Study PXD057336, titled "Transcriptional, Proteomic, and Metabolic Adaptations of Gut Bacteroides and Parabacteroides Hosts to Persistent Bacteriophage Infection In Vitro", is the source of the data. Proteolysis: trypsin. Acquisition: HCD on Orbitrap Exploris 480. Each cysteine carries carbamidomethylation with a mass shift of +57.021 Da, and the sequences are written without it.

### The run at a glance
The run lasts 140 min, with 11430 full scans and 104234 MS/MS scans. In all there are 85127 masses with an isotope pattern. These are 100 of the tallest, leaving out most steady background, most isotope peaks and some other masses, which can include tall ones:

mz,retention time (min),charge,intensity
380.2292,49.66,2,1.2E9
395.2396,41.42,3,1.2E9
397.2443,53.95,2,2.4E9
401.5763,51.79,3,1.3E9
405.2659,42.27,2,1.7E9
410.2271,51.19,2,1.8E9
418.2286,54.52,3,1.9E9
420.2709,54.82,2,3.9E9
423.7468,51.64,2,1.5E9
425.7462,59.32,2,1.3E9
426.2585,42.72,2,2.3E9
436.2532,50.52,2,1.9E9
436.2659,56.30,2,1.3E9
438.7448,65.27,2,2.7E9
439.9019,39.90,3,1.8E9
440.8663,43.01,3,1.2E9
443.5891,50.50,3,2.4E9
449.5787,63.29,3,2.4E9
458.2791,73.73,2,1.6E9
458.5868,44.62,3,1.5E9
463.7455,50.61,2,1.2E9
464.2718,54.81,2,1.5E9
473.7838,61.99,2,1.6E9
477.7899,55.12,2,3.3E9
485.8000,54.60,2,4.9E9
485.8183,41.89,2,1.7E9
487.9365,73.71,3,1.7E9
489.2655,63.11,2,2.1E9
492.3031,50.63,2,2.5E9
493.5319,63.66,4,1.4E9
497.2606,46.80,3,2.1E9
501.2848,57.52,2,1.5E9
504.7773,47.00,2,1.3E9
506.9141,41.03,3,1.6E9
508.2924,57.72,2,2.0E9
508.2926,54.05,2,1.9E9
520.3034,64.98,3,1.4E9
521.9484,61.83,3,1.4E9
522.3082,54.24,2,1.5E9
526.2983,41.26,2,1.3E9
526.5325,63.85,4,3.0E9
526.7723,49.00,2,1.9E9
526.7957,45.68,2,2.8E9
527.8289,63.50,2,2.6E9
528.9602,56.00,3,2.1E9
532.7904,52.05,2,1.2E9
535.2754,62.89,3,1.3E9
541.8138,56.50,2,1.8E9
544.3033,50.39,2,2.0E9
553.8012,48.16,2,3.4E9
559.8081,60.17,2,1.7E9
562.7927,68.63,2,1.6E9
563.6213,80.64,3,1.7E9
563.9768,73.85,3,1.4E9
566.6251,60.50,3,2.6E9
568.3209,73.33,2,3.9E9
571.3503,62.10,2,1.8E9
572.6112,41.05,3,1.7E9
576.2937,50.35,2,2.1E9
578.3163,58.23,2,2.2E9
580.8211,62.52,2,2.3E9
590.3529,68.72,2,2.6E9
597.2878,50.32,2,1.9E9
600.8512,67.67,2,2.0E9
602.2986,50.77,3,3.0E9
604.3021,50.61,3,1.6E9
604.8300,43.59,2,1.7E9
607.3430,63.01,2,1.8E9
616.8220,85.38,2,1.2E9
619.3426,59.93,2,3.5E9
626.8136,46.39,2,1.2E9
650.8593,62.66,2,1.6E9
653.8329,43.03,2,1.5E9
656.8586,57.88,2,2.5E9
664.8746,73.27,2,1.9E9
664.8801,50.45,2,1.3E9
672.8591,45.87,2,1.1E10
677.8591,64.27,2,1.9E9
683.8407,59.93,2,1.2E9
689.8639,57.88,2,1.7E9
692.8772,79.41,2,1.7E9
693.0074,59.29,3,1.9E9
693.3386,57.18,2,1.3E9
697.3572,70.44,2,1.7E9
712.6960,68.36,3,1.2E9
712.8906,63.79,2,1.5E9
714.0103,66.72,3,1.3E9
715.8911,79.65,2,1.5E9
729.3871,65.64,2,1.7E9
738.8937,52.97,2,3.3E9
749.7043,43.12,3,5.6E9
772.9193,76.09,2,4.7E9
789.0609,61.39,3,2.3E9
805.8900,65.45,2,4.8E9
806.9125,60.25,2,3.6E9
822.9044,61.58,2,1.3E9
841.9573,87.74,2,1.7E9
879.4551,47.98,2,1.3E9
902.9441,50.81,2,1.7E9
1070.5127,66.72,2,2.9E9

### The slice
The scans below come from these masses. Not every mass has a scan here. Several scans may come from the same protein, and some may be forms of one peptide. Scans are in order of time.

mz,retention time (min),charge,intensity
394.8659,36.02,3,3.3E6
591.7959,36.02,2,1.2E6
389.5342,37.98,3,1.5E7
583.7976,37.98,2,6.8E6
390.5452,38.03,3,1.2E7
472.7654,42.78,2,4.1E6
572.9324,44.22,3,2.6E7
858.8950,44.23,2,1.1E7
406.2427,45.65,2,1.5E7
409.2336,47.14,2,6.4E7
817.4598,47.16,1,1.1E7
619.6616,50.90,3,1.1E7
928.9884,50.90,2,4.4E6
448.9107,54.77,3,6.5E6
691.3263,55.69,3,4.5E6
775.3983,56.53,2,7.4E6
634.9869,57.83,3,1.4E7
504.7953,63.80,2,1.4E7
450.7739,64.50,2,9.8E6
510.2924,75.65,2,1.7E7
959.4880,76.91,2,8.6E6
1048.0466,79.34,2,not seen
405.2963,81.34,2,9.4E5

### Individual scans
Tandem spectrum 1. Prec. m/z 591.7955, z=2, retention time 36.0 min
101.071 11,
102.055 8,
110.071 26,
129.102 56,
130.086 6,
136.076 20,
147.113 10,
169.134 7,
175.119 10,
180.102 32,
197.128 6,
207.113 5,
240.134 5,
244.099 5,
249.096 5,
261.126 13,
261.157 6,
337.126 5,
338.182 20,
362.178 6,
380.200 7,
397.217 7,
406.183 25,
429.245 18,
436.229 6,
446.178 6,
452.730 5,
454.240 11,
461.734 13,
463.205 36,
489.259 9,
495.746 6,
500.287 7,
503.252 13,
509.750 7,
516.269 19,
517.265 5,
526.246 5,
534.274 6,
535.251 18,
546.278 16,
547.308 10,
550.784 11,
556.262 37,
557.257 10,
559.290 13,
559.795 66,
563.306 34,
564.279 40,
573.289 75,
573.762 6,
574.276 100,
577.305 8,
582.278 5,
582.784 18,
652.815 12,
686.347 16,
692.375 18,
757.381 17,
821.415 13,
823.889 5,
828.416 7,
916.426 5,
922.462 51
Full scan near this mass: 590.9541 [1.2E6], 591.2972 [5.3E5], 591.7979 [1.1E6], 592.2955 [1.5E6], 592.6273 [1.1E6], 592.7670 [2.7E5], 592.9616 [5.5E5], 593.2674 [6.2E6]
Putative peptide: LM[Oxidation]TEKPEYR
ID confidence: firm, 99%
From: dTDP-glucose 4,6-dehydratase (rfbB, A0AB37MA66, Bacteroides intestinalis)
Peak identities:
559.80 precursor-CH4SO^2+
922.46 y7
564.28 y4
136.08 imm(Y)
338.18 y2
535.25 y8^2+
692.38 y5
582.78 precursor-H2O^2+
503.25 y8-CH4SO^2+
261.13 b2
461.73 y7^2+
821.42 y6
175.12 y1
102.06 imm(E)
362.18 b3
197.13 b2-CH4SO
452.73 y7-H2O^2+
526.25 y8-H2O^2+
Probable co-eluting peptide: KAEKVDM[Oxidation]EAAGEAPANK, charge 3, m/z 592.29; its peaks: y1 147.11, y2 261.16, y4 429.25, y7 686.35, y8 757.38, y9 828.42

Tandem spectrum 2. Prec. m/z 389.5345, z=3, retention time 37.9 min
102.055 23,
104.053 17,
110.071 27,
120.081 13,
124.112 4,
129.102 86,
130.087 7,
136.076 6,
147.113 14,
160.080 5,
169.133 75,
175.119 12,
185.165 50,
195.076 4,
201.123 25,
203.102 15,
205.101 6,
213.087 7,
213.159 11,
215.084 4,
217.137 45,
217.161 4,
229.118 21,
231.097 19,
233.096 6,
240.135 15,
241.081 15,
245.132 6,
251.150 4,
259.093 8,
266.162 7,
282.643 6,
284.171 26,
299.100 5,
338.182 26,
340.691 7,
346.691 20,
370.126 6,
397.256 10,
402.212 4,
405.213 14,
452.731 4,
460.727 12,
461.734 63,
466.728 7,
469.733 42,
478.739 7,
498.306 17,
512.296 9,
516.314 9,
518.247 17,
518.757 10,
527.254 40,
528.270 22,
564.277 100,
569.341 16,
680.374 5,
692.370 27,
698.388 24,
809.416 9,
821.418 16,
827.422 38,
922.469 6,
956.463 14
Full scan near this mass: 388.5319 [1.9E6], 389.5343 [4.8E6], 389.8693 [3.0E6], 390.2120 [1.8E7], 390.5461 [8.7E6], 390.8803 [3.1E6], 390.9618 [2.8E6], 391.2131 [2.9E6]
Relative to scan 1, this peptide measures about 15.99 Da lighter. Recurring here: scan 1's y1, y2, y4, y5, y6, y7 and y7^2+. Moved by the same mass, divided by the ion's charge: that scan's b2 to 245.13, y8^2+ to 527.25.
Putative peptide: LMTEKPEYR
ID confidence: firm, 99%
From: dTDP-glucose 4,6-dehydratase (rfbB, A0AB37MA66, Bacteroides intestinalis)
Peak identities:
564.28 y4
461.73 y7^2+
217.14 a2
527.25 y8^2+
692.37 y5
338.18 y2
102.06 imm(E)
346.69 y5^2+
104.05 imm(M)
518.25 y8-H2O^2+
821.42 y6
175.12 y1
136.08 imm(Y)
245.13 b2
922.47 y7
282.64 y4^2+
402.21 y6-H2O^2+
452.73 y7-H2O^2+
Probable co-eluting peptide: IVEEEATLHK, charge 3, m/z 390.21; its peaks: y1 147.11, b2 213.16, y2 284.17, y3 397.26, y4 498.31, y5 569.34, y6 698.39, y7 827.42, y8 956.46

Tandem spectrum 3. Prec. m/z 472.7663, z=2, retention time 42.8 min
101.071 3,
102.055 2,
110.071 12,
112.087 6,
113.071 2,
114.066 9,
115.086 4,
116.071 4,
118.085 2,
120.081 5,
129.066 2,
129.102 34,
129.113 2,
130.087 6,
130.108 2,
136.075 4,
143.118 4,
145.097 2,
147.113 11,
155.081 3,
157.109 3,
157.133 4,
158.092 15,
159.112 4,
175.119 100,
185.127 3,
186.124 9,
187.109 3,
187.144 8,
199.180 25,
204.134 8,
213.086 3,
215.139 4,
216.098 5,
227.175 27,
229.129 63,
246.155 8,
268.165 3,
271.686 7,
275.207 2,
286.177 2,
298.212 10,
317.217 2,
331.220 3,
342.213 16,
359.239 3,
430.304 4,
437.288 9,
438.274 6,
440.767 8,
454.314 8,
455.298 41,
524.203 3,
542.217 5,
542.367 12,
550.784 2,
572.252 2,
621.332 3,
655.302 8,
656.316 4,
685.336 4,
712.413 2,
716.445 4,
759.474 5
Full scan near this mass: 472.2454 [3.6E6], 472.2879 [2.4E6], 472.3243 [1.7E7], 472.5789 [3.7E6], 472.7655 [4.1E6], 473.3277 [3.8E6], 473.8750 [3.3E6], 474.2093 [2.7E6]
Putative peptide: no peptide assigned

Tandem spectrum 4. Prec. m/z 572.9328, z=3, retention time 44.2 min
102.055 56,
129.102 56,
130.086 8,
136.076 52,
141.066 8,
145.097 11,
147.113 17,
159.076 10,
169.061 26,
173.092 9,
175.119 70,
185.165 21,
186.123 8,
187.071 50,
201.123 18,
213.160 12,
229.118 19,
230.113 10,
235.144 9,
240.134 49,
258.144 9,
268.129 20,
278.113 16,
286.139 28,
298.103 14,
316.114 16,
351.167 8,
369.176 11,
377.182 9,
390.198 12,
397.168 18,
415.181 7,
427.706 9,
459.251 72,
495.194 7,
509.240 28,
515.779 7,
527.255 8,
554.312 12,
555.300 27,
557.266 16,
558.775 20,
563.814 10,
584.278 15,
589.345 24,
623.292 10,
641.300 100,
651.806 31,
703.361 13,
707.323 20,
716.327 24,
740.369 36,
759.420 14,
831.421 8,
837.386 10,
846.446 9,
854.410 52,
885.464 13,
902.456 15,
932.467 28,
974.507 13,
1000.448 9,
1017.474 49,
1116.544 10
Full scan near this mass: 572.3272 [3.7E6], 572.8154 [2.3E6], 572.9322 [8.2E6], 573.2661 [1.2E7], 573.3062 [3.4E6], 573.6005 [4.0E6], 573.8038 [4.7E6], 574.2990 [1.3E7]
Putative peptide: EGVEGEVYNVGGHNEK
ID confidence: firm, 99%
From: dTDP-glucose 4,6-dehydratase (rfbB, A0AB37MA66, Bacteroides intestinalis)
Peak identities:
641.30 y6
129.10 y1-H2O
102.06 a1
136.08 imm(Y)
854.41 y8
187.07 b2
1017.47 y9
740.37 y7
651.81 y12^2+
286.14 b3
509.24 y9^2+
169.06 b2-H2O
716.33 y13^2+
707.32 y13-H2O^2+
558.78 y10^2+
268.13 b3-H2O
229.12 int VE
201.12 int VE-CO
397.17 b4-H2O
147.11 y1
278.11 int YN
316.11 int EGE
584.28 y5
298.10 int EGE-H2O
390.20 y3
159.08 a2
837.39 y8-NH3
1116.54 y10
623.29 y11^2+
1000.45 y9-NH3
427.71 y8^2+
258.14 a3
377.18 int VYN
527.26 y4
130.09 y1-NH3
415.18 b4

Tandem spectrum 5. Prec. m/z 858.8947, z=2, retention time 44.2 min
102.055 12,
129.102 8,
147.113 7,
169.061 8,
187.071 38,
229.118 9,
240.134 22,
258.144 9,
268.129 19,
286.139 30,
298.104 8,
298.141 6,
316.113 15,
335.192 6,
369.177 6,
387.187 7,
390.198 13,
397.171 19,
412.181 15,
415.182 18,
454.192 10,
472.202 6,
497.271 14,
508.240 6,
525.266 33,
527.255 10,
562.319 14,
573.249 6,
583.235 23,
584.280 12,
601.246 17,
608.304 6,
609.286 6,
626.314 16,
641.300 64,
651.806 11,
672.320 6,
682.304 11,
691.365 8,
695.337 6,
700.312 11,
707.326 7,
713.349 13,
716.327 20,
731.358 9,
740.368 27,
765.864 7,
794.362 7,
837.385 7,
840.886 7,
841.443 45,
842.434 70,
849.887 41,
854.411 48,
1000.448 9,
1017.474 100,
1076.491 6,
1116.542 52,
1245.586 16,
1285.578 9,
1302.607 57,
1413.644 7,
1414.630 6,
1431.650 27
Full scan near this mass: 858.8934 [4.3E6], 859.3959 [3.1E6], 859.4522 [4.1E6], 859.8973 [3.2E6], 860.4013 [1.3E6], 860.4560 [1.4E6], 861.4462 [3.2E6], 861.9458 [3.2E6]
Same neutral mass as scan 4, at another charge and at about the same time. Recurring here: scan 4's y5, y6, y7, y8, y9, y10, y12^2+ and y13^2+.
Putative peptide: EGVEGEVYNVGGHNEK
ID confidence: firm, 99%
From: dTDP-glucose 4,6-dehydratase (rfbB, A0AB37MA66, Bacteroides intestinalis)
Peak identities:
1017.47 y9
641.30 y6
1302.61 y12
1116.54 y10
854.41 y8
849.89 precursor-H2O^2+
187.07 b2
286.14 b3
1431.65 y13
740.37 y7
583.24 b6-H2O
716.33 y13^2+
268.13 b3-H2O
397.17 b4-H2O
415.18 b4
601.25 b6
1245.59 y11
316.11 int EGE
390.20 y3
584.28 y5
102.06 a1
700.31 b7
651.81 y12^2+
682.30 b7-H2O
527.26 y4
454.19 b5-H2O
229.12 int VE
1000.45 y9-NH3
258.14 a3
1285.58 y12-NH3
169.06 b2-H2O
298.10 int EGE-H2O
129.10 y1-H2O
765.86 y14^2+
707.33 y13-H2O^2+
837.39 y8-NH3
387.19 a4
1413.64 y13-H2O
147.11 y1
672.32 a7
573.25 a6
1076.49 b10
1414.63 y13-NH3
472.20 b5

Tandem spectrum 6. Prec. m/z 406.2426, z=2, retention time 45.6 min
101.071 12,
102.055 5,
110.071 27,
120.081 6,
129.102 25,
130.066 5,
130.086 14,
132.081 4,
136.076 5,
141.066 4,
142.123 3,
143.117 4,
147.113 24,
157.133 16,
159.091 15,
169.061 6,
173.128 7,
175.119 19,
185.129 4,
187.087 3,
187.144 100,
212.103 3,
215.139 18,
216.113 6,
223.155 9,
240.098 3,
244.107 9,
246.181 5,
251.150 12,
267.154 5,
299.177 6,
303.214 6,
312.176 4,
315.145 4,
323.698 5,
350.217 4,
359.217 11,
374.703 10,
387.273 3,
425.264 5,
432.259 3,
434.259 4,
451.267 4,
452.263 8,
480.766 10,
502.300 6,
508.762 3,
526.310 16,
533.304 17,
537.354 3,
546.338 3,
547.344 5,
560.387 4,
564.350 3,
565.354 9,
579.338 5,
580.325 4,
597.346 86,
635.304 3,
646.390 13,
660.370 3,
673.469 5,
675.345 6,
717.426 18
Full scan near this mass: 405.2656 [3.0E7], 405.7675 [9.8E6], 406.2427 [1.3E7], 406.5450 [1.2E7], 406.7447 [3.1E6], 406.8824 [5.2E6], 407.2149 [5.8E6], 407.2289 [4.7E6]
Putative peptide: TIATIHR
ID confidence: firm, 98%
From: dTDP-glucose 4,6-dehydratase (rfbB, A0AB37MA66, Bacteroides intestinalis)
Peak identities:
187.14 a2
597.35 y5
110.07 imm(H)
175.12 y1
215.14 b2
526.31 y4
157.13 int IA-CO
251.15 int IH
223.16 int IH-CO
299.18 y5^2+
425.26 y3
579.34 y5-H2O
580.33 y5-NH3
185.13 int IA
312.18 y2

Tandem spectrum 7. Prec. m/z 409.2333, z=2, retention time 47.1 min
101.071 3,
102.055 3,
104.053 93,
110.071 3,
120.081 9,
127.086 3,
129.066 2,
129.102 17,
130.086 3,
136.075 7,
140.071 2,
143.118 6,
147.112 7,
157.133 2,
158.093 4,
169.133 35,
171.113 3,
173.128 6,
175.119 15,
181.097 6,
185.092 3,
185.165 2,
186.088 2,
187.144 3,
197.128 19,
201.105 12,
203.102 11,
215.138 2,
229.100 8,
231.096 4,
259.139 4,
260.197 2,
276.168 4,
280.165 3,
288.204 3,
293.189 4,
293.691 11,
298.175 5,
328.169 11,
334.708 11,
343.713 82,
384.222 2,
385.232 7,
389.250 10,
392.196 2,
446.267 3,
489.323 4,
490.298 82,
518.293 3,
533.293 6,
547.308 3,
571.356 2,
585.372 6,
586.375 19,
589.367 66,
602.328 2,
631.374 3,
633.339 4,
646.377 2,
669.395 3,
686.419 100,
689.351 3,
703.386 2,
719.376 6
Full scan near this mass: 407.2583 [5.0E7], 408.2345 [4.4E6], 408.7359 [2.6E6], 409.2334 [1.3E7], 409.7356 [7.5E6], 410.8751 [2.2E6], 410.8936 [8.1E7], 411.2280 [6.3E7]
Putative peptide: MPVTITR
ID confidence: firm, 99%
From: dTDP-glucose 4,6-dehydratase (rfbB, A0AB37MA66, Bacteroides intestinalis)
Peak identities:
686.42 y6
104.05 imm(M)
343.71 y6^2+
490.30 y4
589.37 y5
169.13 int PV-CO
197.13 int PV
175.12 y1
201.11 a2
328.17 b3
334.71 y6-H2O^2+
389.25 y3
229.10 b2
298.18 int PVT
158.09 y1-NH3
259.14 y2-NH3
276.17 y2
669.40 y6-NH3
280.17 int PVT-H2O
187.14 int TI-CO
215.14 int TI
571.36 y5-H2O

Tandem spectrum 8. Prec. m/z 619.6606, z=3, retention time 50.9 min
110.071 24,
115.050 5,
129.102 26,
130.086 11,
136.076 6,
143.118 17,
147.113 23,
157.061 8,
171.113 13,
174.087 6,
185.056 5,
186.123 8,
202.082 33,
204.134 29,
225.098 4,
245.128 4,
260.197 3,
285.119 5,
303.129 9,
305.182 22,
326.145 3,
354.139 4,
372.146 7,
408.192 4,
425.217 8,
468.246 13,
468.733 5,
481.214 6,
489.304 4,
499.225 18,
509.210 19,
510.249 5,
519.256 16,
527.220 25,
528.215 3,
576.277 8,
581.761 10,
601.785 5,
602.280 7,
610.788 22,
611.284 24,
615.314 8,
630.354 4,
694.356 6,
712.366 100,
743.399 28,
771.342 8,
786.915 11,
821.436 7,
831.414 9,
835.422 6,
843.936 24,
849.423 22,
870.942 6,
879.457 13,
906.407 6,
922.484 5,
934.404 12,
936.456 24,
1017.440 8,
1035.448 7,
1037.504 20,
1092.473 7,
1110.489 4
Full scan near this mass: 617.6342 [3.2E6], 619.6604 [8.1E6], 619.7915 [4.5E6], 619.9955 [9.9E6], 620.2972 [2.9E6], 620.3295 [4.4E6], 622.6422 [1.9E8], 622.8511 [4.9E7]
Putative peptide: VANSPETIVRGEDTQLK
ID confidence: firm, 99%
From: Tricorn protease homolog (DWX27_11635, A0AAQ0LMQ2, Bacteroides intestinalis)
Peak identities:
743.40 y13^2+
129.10 y1-H2O
843.94 y15^2+
147.11 y1
143.12 a2
171.11 b2
879.46 y16^2+
130.09 y1-NH3
786.92 y14^2+
870.94 y16-NH3^2+
835.42 y15-NH3^2+
489.30 y4
630.35 y11^2+
260.20 y2

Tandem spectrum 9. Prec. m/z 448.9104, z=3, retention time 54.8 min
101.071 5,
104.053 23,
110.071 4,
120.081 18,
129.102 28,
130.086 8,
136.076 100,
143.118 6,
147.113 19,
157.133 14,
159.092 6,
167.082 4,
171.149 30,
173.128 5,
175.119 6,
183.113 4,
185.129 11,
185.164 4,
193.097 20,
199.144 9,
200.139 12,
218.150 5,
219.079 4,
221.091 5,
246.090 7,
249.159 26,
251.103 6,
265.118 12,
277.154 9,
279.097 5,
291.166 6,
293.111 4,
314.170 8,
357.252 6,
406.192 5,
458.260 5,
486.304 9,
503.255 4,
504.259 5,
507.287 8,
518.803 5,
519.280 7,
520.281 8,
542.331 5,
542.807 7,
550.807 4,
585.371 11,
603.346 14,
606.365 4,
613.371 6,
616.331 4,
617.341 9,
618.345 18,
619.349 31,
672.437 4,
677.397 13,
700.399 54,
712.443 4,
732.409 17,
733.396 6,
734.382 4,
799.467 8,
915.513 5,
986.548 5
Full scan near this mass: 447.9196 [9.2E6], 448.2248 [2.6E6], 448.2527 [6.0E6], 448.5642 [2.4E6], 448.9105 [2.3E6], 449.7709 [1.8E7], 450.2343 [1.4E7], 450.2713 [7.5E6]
Putative peptide: MNLASDDLKPIK
ID confidence: good, 90%
From: Tricorn protease homolog (DWX27_11635, A0AAQ0LMQ2, Bacteroides intestinalis)
Peak identities:
129.10 y1-H2O
104.05 imm(M)
147.11 y1
130.09 y1-NH3
246.09 b2
357.25 y3
915.51 y8
458.26 y8^2+
986.55 y9
Probable co-eluting peptide: VVDVLTPR, charge 2, m/z 449.77; its peaks: y1 175.12, b2 199.14, b3 314.17, y4 486.30, y5 585.37, y6 700.40, y7 799.47

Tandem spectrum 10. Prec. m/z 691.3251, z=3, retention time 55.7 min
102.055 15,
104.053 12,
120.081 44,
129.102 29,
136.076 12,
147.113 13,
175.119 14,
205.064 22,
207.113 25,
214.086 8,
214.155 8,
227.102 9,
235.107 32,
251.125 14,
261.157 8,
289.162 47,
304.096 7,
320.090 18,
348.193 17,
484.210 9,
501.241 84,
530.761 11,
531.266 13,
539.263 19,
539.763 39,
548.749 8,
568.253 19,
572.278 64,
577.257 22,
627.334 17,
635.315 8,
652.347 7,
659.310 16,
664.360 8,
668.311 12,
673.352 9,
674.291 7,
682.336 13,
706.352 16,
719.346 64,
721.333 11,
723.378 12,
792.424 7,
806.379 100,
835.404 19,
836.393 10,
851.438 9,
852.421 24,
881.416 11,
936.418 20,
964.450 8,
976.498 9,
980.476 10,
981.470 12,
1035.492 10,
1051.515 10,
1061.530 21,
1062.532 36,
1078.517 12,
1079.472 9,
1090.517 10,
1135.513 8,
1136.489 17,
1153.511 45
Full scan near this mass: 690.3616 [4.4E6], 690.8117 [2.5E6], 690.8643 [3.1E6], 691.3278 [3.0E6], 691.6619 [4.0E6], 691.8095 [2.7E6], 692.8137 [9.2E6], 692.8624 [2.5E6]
Putative peptide: QITHTAAEEDGLSFAPDNR
ID confidence: firm, 99%
From: Tricorn protease homolog (DWX27_11635, A0AAQ0LMQ2, Bacteroides intestinalis)
Peak identities:
806.38 y7
501.24 y4
719.35 y6
572.28 y5
289.16 y2
1153.51 b11
120.08 imm(F)
235.11 int SF
207.11 int SF-CO
852.42 b8
577.26 b11^2+
568.25 b11-H2O^2+
1136.49 b11-NH3
348.19 int LSF
706.35 b7-NH3
102.06 imm(E)
251.13 y4^2+
175.12 y1
668.31 b13-H2O^2+
723.38 b7
981.47 b9
484.21 y4-NH3
1079.47 b10-NH3
635.32 b6-NH3
214.16 a2
548.75 b10^2+
652.35 b6

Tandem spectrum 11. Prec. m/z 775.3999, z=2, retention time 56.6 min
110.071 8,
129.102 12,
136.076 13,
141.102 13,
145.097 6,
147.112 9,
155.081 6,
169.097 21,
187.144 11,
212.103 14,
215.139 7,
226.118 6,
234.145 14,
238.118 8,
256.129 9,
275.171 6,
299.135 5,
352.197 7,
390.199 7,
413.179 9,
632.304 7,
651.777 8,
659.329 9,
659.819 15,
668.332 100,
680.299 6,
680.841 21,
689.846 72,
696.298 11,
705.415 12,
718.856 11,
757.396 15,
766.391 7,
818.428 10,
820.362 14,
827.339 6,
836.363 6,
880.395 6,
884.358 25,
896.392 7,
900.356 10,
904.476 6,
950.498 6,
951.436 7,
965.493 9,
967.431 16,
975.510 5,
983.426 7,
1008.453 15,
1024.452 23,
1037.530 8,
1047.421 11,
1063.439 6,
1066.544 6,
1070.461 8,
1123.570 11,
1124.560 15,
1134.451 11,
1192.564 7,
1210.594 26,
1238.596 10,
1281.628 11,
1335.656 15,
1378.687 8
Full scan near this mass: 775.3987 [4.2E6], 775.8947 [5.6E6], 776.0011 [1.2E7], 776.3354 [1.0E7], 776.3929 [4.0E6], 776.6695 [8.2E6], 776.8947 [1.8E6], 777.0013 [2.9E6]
Putative peptide: LTPNSSNMGSTLISK
ID confidence: firm, 99%
From: Tricorn protease homolog (DWX27_11635, A0AAQ0LMQ2, Bacteroides intestinalis)
Peak identities:
668.33 y13^2+
1335.66 y13
659.82 y13-NH3^2+
1124.56 y11
234.15 y2
705.42 y7
129.10 y1-H2O
187.14 a2
718.86 y14^2+
1238.60 y12
659.33 y13-H2O^2+
147.11 y1
1037.53 y10
766.39 precursor-H2O^2+
215.14 b2
950.50 y9
299.14 int PNS
Probable co-eluting peptide: TLHPDNM[Oxidation]AAGPASYGMTDTM[Oxidation]GR, charge 3, m/z 776.00; its peaks: b3 352.20, y6 696.30, y7 827.34, y8 884.36, b8 896.39, b9 967.43, b10 1024.45, y9 1047.42, y10 1134.45

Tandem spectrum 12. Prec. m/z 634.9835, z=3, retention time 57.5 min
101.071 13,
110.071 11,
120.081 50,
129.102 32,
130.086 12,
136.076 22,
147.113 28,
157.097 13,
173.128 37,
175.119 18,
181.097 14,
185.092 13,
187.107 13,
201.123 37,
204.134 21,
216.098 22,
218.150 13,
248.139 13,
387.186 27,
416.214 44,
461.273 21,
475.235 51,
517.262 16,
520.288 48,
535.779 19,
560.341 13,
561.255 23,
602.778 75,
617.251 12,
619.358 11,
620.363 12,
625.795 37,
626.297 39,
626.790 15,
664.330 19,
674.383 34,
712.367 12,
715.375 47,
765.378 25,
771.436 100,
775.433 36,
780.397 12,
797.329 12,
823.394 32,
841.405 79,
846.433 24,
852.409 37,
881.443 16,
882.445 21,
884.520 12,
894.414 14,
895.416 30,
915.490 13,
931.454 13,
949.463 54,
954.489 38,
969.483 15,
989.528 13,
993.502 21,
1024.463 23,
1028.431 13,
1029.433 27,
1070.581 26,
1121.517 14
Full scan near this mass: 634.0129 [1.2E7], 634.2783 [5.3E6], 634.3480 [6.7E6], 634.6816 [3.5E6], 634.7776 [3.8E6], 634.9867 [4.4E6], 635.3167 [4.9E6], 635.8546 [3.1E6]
Putative peptide: LTTHSATELPSTFTPDGK
ID confidence: firm, 99%
From: Tricorn protease homolog (DWX27_11635, A0AAQ0LMQ2, Bacteroides intestinalis)
Peak identities:
841.41 b8
949.46 y9
475.24 y9^2+
120.08 imm(F)
416.21 y4
954.49 b9
852.41 y8
823.39 b8-H2O
129.10 y1-H2O
147.11 y1
765.38 y7
204.13 y2
664.33 y6
517.26 y5
931.45 y9-H2O
187.11 y2-NH3
712.37 b7
130.09 y1-NH3
110.07 imm(H)
Probable co-eluting peptide: SLGEIPAATAVNK, charge 2, m/z 635.86; its peaks: b2 201.12, b4 387.19, y7 674.38, y8 771.44, y9 884.52, y11 1070.58

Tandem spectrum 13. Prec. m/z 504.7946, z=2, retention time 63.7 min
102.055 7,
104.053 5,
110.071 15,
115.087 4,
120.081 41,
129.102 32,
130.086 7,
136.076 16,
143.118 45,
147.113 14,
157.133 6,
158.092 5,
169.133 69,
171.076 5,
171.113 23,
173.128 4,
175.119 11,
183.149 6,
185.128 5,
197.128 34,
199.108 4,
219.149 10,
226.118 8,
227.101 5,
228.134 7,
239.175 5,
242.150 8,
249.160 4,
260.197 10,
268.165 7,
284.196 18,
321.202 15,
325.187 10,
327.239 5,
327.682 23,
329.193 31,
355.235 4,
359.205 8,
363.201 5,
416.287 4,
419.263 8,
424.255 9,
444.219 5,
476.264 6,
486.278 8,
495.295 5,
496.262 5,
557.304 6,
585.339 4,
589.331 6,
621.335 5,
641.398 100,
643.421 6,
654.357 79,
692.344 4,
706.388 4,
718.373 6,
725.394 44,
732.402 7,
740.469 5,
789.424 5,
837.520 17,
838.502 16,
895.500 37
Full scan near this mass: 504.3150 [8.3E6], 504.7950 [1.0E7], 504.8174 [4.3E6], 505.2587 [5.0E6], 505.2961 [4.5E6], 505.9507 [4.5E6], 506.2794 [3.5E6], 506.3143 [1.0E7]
Putative peptide: IGIAPLDGPR
ID confidence: firm, 99%
From: Uncharacterized protein (DWX27_16290, A0AAQ0RQX9, Bacteroides intestinalis)
Peak identities:
654.36 y6
143.12 a2
725.39 y7
895.50 y9
329.19 y3
171.11 b2
327.68 y6^2+
284.20 b3
175.12 y1
242.15 int GIA
557.30 y5
444.22 y4
158.09 y1-NH3
327.24 a4
363.20 y7^2+
355.24 b4
Probable co-eluting peptide: GLPVPQVVAK, charge 2, m/z 504.32; its peaks: y1 147.11, b3 268.17, y4 416.29, y6 641.40, y7 740.47, y8 837.52

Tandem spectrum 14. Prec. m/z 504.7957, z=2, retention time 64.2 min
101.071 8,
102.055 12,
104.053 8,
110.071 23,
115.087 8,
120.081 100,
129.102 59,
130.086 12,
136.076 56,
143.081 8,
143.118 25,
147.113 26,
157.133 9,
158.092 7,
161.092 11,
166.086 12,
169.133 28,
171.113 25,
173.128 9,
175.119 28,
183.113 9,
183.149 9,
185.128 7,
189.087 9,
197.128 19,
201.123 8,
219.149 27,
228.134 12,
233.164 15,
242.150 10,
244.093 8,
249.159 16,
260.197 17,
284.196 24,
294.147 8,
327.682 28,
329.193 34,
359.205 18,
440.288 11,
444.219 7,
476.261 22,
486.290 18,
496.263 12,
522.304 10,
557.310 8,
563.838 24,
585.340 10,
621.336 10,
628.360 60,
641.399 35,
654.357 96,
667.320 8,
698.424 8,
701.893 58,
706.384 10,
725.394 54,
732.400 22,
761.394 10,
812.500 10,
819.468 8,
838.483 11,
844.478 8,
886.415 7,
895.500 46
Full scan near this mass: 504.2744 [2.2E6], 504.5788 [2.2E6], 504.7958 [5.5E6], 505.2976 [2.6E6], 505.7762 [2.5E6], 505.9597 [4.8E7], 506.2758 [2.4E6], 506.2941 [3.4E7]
Same precursor as scan 13 and at about the same time. The peaks in common include that scan's y1, y3, y4, y5, y6, y6^2+, y7 and y9.
Putative peptide: IGIAPLDGPR
ID confidence: firm, 99%
From: Uncharacterized protein (DWX27_16290, A0AAQ0RQX9, Bacteroides intestinalis)
Peak identities:
654.36 y6
725.39 y7
895.50 y9
329.19 y3
327.68 y6^2+
175.12 y1
143.12 a2
171.11 b2
284.20 b3
838.48 y8
242.15 int GIA
557.31 y5
444.22 y4
158.09 y1-NH3

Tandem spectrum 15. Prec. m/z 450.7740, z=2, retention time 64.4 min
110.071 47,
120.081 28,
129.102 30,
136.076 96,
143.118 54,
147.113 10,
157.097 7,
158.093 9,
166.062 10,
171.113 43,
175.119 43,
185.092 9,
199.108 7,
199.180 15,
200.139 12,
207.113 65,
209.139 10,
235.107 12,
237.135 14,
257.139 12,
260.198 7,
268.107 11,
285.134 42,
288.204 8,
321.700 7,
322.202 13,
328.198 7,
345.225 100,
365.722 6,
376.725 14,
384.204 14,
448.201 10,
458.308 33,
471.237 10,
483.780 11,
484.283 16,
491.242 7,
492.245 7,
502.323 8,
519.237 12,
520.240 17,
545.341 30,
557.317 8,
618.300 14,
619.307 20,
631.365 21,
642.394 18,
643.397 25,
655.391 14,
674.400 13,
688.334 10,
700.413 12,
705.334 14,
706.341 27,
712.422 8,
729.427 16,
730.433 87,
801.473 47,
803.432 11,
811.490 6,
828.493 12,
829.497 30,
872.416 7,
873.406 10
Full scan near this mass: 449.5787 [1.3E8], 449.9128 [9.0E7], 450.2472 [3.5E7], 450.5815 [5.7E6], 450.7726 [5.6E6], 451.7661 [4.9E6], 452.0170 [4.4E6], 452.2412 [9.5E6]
Putative peptide: VAVEELLK
ID confidence: firm, 99%
From: Tricorn protease homolog (DWX27_11635, A0AAQ0LMQ2, Bacteroides intestinalis)
Peak identities:
730.43 y6
143.12 a2
801.47 y7
171.11 b2
129.10 y1-H2O
631.37 y5
147.11 y1
502.32 y4
712.42 y6-H2O
260.20 y2
365.72 y6^2+
Probable co-eluting peptide: AYFHVSPSIGIR, charge 3, m/z 449.58; its peaks: y1 175.12, b2 235.11, y2 288.20, y3 345.23, y4 458.31, b4 519.24, y5 545.34, b5 618.30, y6 642.39, b6 705.33, y7 729.43, y8 828.49

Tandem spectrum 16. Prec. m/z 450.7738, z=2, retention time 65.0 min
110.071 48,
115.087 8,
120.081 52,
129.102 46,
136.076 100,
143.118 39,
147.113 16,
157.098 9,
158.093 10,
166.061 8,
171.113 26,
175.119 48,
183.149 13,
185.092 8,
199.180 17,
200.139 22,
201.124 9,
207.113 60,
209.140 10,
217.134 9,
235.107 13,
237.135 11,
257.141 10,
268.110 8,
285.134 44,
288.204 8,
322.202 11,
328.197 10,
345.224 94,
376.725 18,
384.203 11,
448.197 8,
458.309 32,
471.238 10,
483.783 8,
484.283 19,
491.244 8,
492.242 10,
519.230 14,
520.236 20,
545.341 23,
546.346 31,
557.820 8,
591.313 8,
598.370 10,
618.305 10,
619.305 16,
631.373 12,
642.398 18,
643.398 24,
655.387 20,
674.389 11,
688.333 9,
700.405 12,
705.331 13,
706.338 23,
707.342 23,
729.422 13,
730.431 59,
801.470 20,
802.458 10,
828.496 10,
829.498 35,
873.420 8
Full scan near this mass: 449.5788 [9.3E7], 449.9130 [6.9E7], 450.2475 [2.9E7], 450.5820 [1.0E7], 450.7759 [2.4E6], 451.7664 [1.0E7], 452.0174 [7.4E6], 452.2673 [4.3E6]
The same precursor as scan 15. The peaks in common include scan 15's b2, y1, y5, y6 and y7.
Putative peptide: VAVEELLK
ID confidence: good, 90%
From: Tricorn protease homolog (DWX27_11635, A0AAQ0LMQ2, Bacteroides intestinalis)
Peak identities:
730.43 y6
129.10 y1-H2O
143.12 a2
171.11 b2
801.47 y7
147.11 y1
631.37 y5
Probable co-eluting peptide: AYFHVSPSIGIR, charge 3, m/z 449.58; its peaks: y1 175.12, b2 235.11, y2 288.20, y3 345.22, y4 458.31, y5 545.34, b5 618.31, b6 705.33, y7 729.42, y8 828.50

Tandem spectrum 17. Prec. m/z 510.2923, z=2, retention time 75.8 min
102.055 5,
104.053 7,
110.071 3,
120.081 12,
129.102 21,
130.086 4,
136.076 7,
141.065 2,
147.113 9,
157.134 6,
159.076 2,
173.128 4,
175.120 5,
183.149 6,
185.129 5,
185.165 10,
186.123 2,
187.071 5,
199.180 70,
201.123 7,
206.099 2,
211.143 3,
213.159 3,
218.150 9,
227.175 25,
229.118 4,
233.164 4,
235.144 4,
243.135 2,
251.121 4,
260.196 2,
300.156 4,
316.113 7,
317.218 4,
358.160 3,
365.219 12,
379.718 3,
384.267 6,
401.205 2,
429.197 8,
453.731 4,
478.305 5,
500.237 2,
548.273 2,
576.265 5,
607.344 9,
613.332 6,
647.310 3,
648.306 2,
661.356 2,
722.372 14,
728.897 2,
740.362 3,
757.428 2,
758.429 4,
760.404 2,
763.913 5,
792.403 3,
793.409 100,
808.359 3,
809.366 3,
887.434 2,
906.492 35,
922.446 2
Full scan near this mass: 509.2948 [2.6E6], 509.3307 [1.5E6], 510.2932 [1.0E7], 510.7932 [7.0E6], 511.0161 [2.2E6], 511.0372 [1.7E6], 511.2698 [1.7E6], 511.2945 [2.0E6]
Putative peptide: ILADELFAK
ID confidence: firm, 99%
From: dTDP-glucose 4,6-dehydratase (rfbB, A0AB37MA66, Bacteroides intestinalis)
Peak identities:
793.41 y7
199.18 a2
906.49 y8
227.18 b2
129.10 y1-H2O
722.37 y6
120.08 imm(F)
365.22 y3
147.11 y1
607.34 y5
218.15 y2
429.20 int LADE
201.12 y2-NH3
316.11 int ADE
157.13 int LA-CO
102.06 imm(E)
185.13 int LA
478.31 y4
187.07 int AD
130.09 y1-NH3
300.16 int LAD
358.16 int DEL
159.08 int AD-CO
243.14 int EL

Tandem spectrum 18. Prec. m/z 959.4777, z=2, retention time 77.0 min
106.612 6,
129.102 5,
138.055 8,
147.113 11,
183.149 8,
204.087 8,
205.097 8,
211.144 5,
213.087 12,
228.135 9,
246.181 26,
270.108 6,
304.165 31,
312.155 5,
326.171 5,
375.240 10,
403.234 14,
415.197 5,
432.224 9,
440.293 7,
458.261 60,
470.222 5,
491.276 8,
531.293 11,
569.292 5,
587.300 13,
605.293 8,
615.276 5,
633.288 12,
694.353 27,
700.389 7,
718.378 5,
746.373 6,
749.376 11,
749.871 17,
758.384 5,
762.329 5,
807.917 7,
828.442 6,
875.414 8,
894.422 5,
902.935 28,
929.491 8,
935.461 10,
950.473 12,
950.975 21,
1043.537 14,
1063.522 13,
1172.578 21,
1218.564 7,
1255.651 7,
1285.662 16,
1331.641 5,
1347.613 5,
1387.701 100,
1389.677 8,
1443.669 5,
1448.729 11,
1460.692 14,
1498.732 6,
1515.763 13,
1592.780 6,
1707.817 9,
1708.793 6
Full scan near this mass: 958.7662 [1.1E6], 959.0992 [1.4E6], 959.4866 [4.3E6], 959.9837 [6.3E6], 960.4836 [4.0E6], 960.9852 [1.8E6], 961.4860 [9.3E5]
Putative peptide: LPDGSYLENTQLEPDVK
ID confidence: firm, 99%
From: Tricorn protease homolog (DWX27_11635, A0AAQ0LMQ2, Bacteroides intestinalis)
Peak identities:
458.26 y4
902.94 y16^2+
246.18 y2
1172.58 y10
950.98 precursor-H2O^2+ iso1
1285.66 y11
1043.54 y9
1460.69 b13
587.30 y5
633.29 b6
213.09 int PD
950.47 precursor-H2O^2+
147.11 y1
1448.73 y12
1707.82 y15
875.41 b8
929.49 y8
605.29 a6
183.15 a2
700.39 y6
1218.56 b11
1592.78 y14
828.44 y7
746.37 b7
270.11 int PDG
312.16 int PDV
129.10 y1-H2O
470.22 b5
894.42 y16-NH3^2+
326.17 b3
615.28 b6-H2O
1331.64 b12
718.38 a7
211.14 b2
1443.67 b13-NH3
569.29 y5-H2O
Probable co-eluting peptide: FGVVQPNIQSLEDKMGR, charge 2, m/z 959.50; its peaks: b2 205.10, b3 304.17, b4 403.23, y4 491.28, b5 531.29, y8 935.46, y9 1063.52, y12 1387.70, y13 1515.76

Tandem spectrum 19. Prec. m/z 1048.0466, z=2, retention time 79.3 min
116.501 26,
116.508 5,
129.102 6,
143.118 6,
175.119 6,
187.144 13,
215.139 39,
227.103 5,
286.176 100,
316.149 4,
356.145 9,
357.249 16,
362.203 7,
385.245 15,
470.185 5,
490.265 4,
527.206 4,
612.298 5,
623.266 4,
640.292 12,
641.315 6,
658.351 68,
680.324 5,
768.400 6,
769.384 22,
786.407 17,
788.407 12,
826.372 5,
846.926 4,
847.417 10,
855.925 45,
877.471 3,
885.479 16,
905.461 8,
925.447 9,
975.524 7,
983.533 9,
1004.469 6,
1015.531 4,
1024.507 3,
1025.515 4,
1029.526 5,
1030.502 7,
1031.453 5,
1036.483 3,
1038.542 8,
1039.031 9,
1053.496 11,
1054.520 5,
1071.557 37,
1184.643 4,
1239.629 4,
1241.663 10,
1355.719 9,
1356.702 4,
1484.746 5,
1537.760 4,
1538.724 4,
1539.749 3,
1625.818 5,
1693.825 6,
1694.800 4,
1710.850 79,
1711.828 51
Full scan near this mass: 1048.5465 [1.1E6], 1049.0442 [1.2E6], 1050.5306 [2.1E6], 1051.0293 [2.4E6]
Putative peptide: TLAVPEENGIWVQPAQNTK
ID confidence: firm, 99%
From: Uncharacterized protein (DWX27_16290, A0AAQ0RQX9, Bacteroides intestinalis)
Peak identities:
286.18 b3
1710.85 y15
658.35 y6
855.93 y15^2+
215.14 b2
1071.56 y9
769.38 y7-NH3
786.41 y7
885.48 y8
357.25 a4
385.25 b4
187.14 a2
640.29 int PEENGI
847.42 y15-NH3^2+
1241.66 y11
356.15 int PEE
1039.03 precursor-H2O^2+
905.46 y16^2+
362.20 y3
768.40 y7-H2O
1693.83 y15-NH3
129.10 y1-H2O
470.19 int PEEN
227.10 int PE
1484.75 y13
1184.64 y10
490.27 y4
846.93 y15-H2O^2+
527.21 int PEENG

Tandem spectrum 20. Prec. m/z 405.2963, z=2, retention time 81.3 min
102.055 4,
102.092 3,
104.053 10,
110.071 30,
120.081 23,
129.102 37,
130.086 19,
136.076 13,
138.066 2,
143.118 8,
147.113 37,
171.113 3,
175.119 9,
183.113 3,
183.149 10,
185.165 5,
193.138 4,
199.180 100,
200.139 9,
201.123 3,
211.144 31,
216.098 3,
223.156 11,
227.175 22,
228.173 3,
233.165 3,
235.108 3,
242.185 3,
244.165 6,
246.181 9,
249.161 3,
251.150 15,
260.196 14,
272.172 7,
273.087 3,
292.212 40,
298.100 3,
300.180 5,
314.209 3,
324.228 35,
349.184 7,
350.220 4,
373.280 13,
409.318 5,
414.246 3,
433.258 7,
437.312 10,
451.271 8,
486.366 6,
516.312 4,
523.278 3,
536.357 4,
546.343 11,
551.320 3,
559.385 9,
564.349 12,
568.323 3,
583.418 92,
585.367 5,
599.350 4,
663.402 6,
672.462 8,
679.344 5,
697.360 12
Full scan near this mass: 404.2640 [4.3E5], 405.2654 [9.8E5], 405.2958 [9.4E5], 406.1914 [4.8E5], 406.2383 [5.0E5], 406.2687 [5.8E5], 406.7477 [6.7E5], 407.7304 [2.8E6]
Putative peptide: LIPLIIK
ID confidence: good, 90%
From: dTDP-glucose 4,6-dehydratase (rfbB, A0AB37MA66, Bacteroides intestinalis)
Peak identities:
199.18 a2
583.42 y5
292.21 y5^2+
147.11 y1
129.10 y1-H2O
324.23 b3
211.14 int IP
227.18 b2
130.09 y1-NH3
260.20 y2
373.28 y3
183.15 int IP-CO
437.31 b4
486.37 y4
409.32 a4
242.19 y2-H2O

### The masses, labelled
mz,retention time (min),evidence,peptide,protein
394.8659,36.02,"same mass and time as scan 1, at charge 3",LM[Oxidation]TEKPEYR,rfbB
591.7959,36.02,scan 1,LM[Oxidation]TEKPEYR,rfbB
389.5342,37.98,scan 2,LMTEKPEYR,rfbB
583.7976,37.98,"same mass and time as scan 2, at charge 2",LMTEKPEYR,rfbB
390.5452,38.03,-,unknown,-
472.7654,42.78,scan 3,unknown,-
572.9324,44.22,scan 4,EGVEGEVYNVGGHNEK,rfbB
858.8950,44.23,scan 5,EGVEGEVYNVGGHNEK,rfbB
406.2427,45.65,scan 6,TIATIHR,rfbB
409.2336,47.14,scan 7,MPVTITR,rfbB
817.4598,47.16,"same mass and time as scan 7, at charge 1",MPVTITR,rfbB
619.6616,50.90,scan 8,VANSPETIVRGEDTQLK,Tricorn protease homolog (A0AAQ0LMQ2)
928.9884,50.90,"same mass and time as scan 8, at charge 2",VANSPETIVRGEDTQLK,Tricorn protease homolog (A0AAQ0LMQ2)
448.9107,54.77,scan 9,MNLASDDLKPIK,Tricorn protease homolog (A0AAQ0LMQ2)
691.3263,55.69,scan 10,QITHTAAEEDGLSFAPDNR,Tricorn protease homolog (A0AAQ0LMQ2)
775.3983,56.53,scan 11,LTPNSSNMGSTLISK,Tricorn protease homolog (A0AAQ0LMQ2)
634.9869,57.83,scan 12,LTTHSATELPSTFTPDGK,Tricorn protease homolog (A0AAQ0LMQ2)
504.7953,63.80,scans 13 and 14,IGIAPLDGPR,Uncharacterized protein (A0AAQ0RQX9)
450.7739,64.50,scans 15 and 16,VAVEELLK,Tricorn protease homolog (A0AAQ0LMQ2)
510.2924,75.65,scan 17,ILADELFAK,rfbB
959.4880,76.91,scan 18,LPDGSYLENTQLEPDVK,Tricorn protease homolog (A0AAQ0LMQ2)
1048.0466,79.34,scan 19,TLAVPEENGIWVQPAQNTK,Uncharacterized protein (A0AAQ0RQX9)
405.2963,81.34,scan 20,LIPLIIK,rfbB

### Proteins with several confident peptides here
- Scans 1, 2, 4, 5, 6, 7, 17 and 20: 6 peptides of dTDP-glucose 4,6-dehydratase (rfbB, A0AB37MA66, Bacteroides intestinalis). These scans cover residues 65-73, 185-191, 205-211, 247-262 and 271-286 of its 380 residues.
- Scans 8, 9, 10, 11, 12, 15, 16 and 18: 7 peptides of Tricorn protease homolog (DWX27_11635, A0AAQ0LMQ2, Bacteroides intestinalis). These scans cover residues 102-119, 349-367, 598-612, 672-683 and 1022-1063 of its 1066 residues.
- Scans 13, 14 and 19: 2 peptides of Uncharacterized protein (DWX27_16290, A0AAQ0RQX9, Bacteroides intestinalis). These scans cover residues 31-49 and 62-71 of its 361 residues.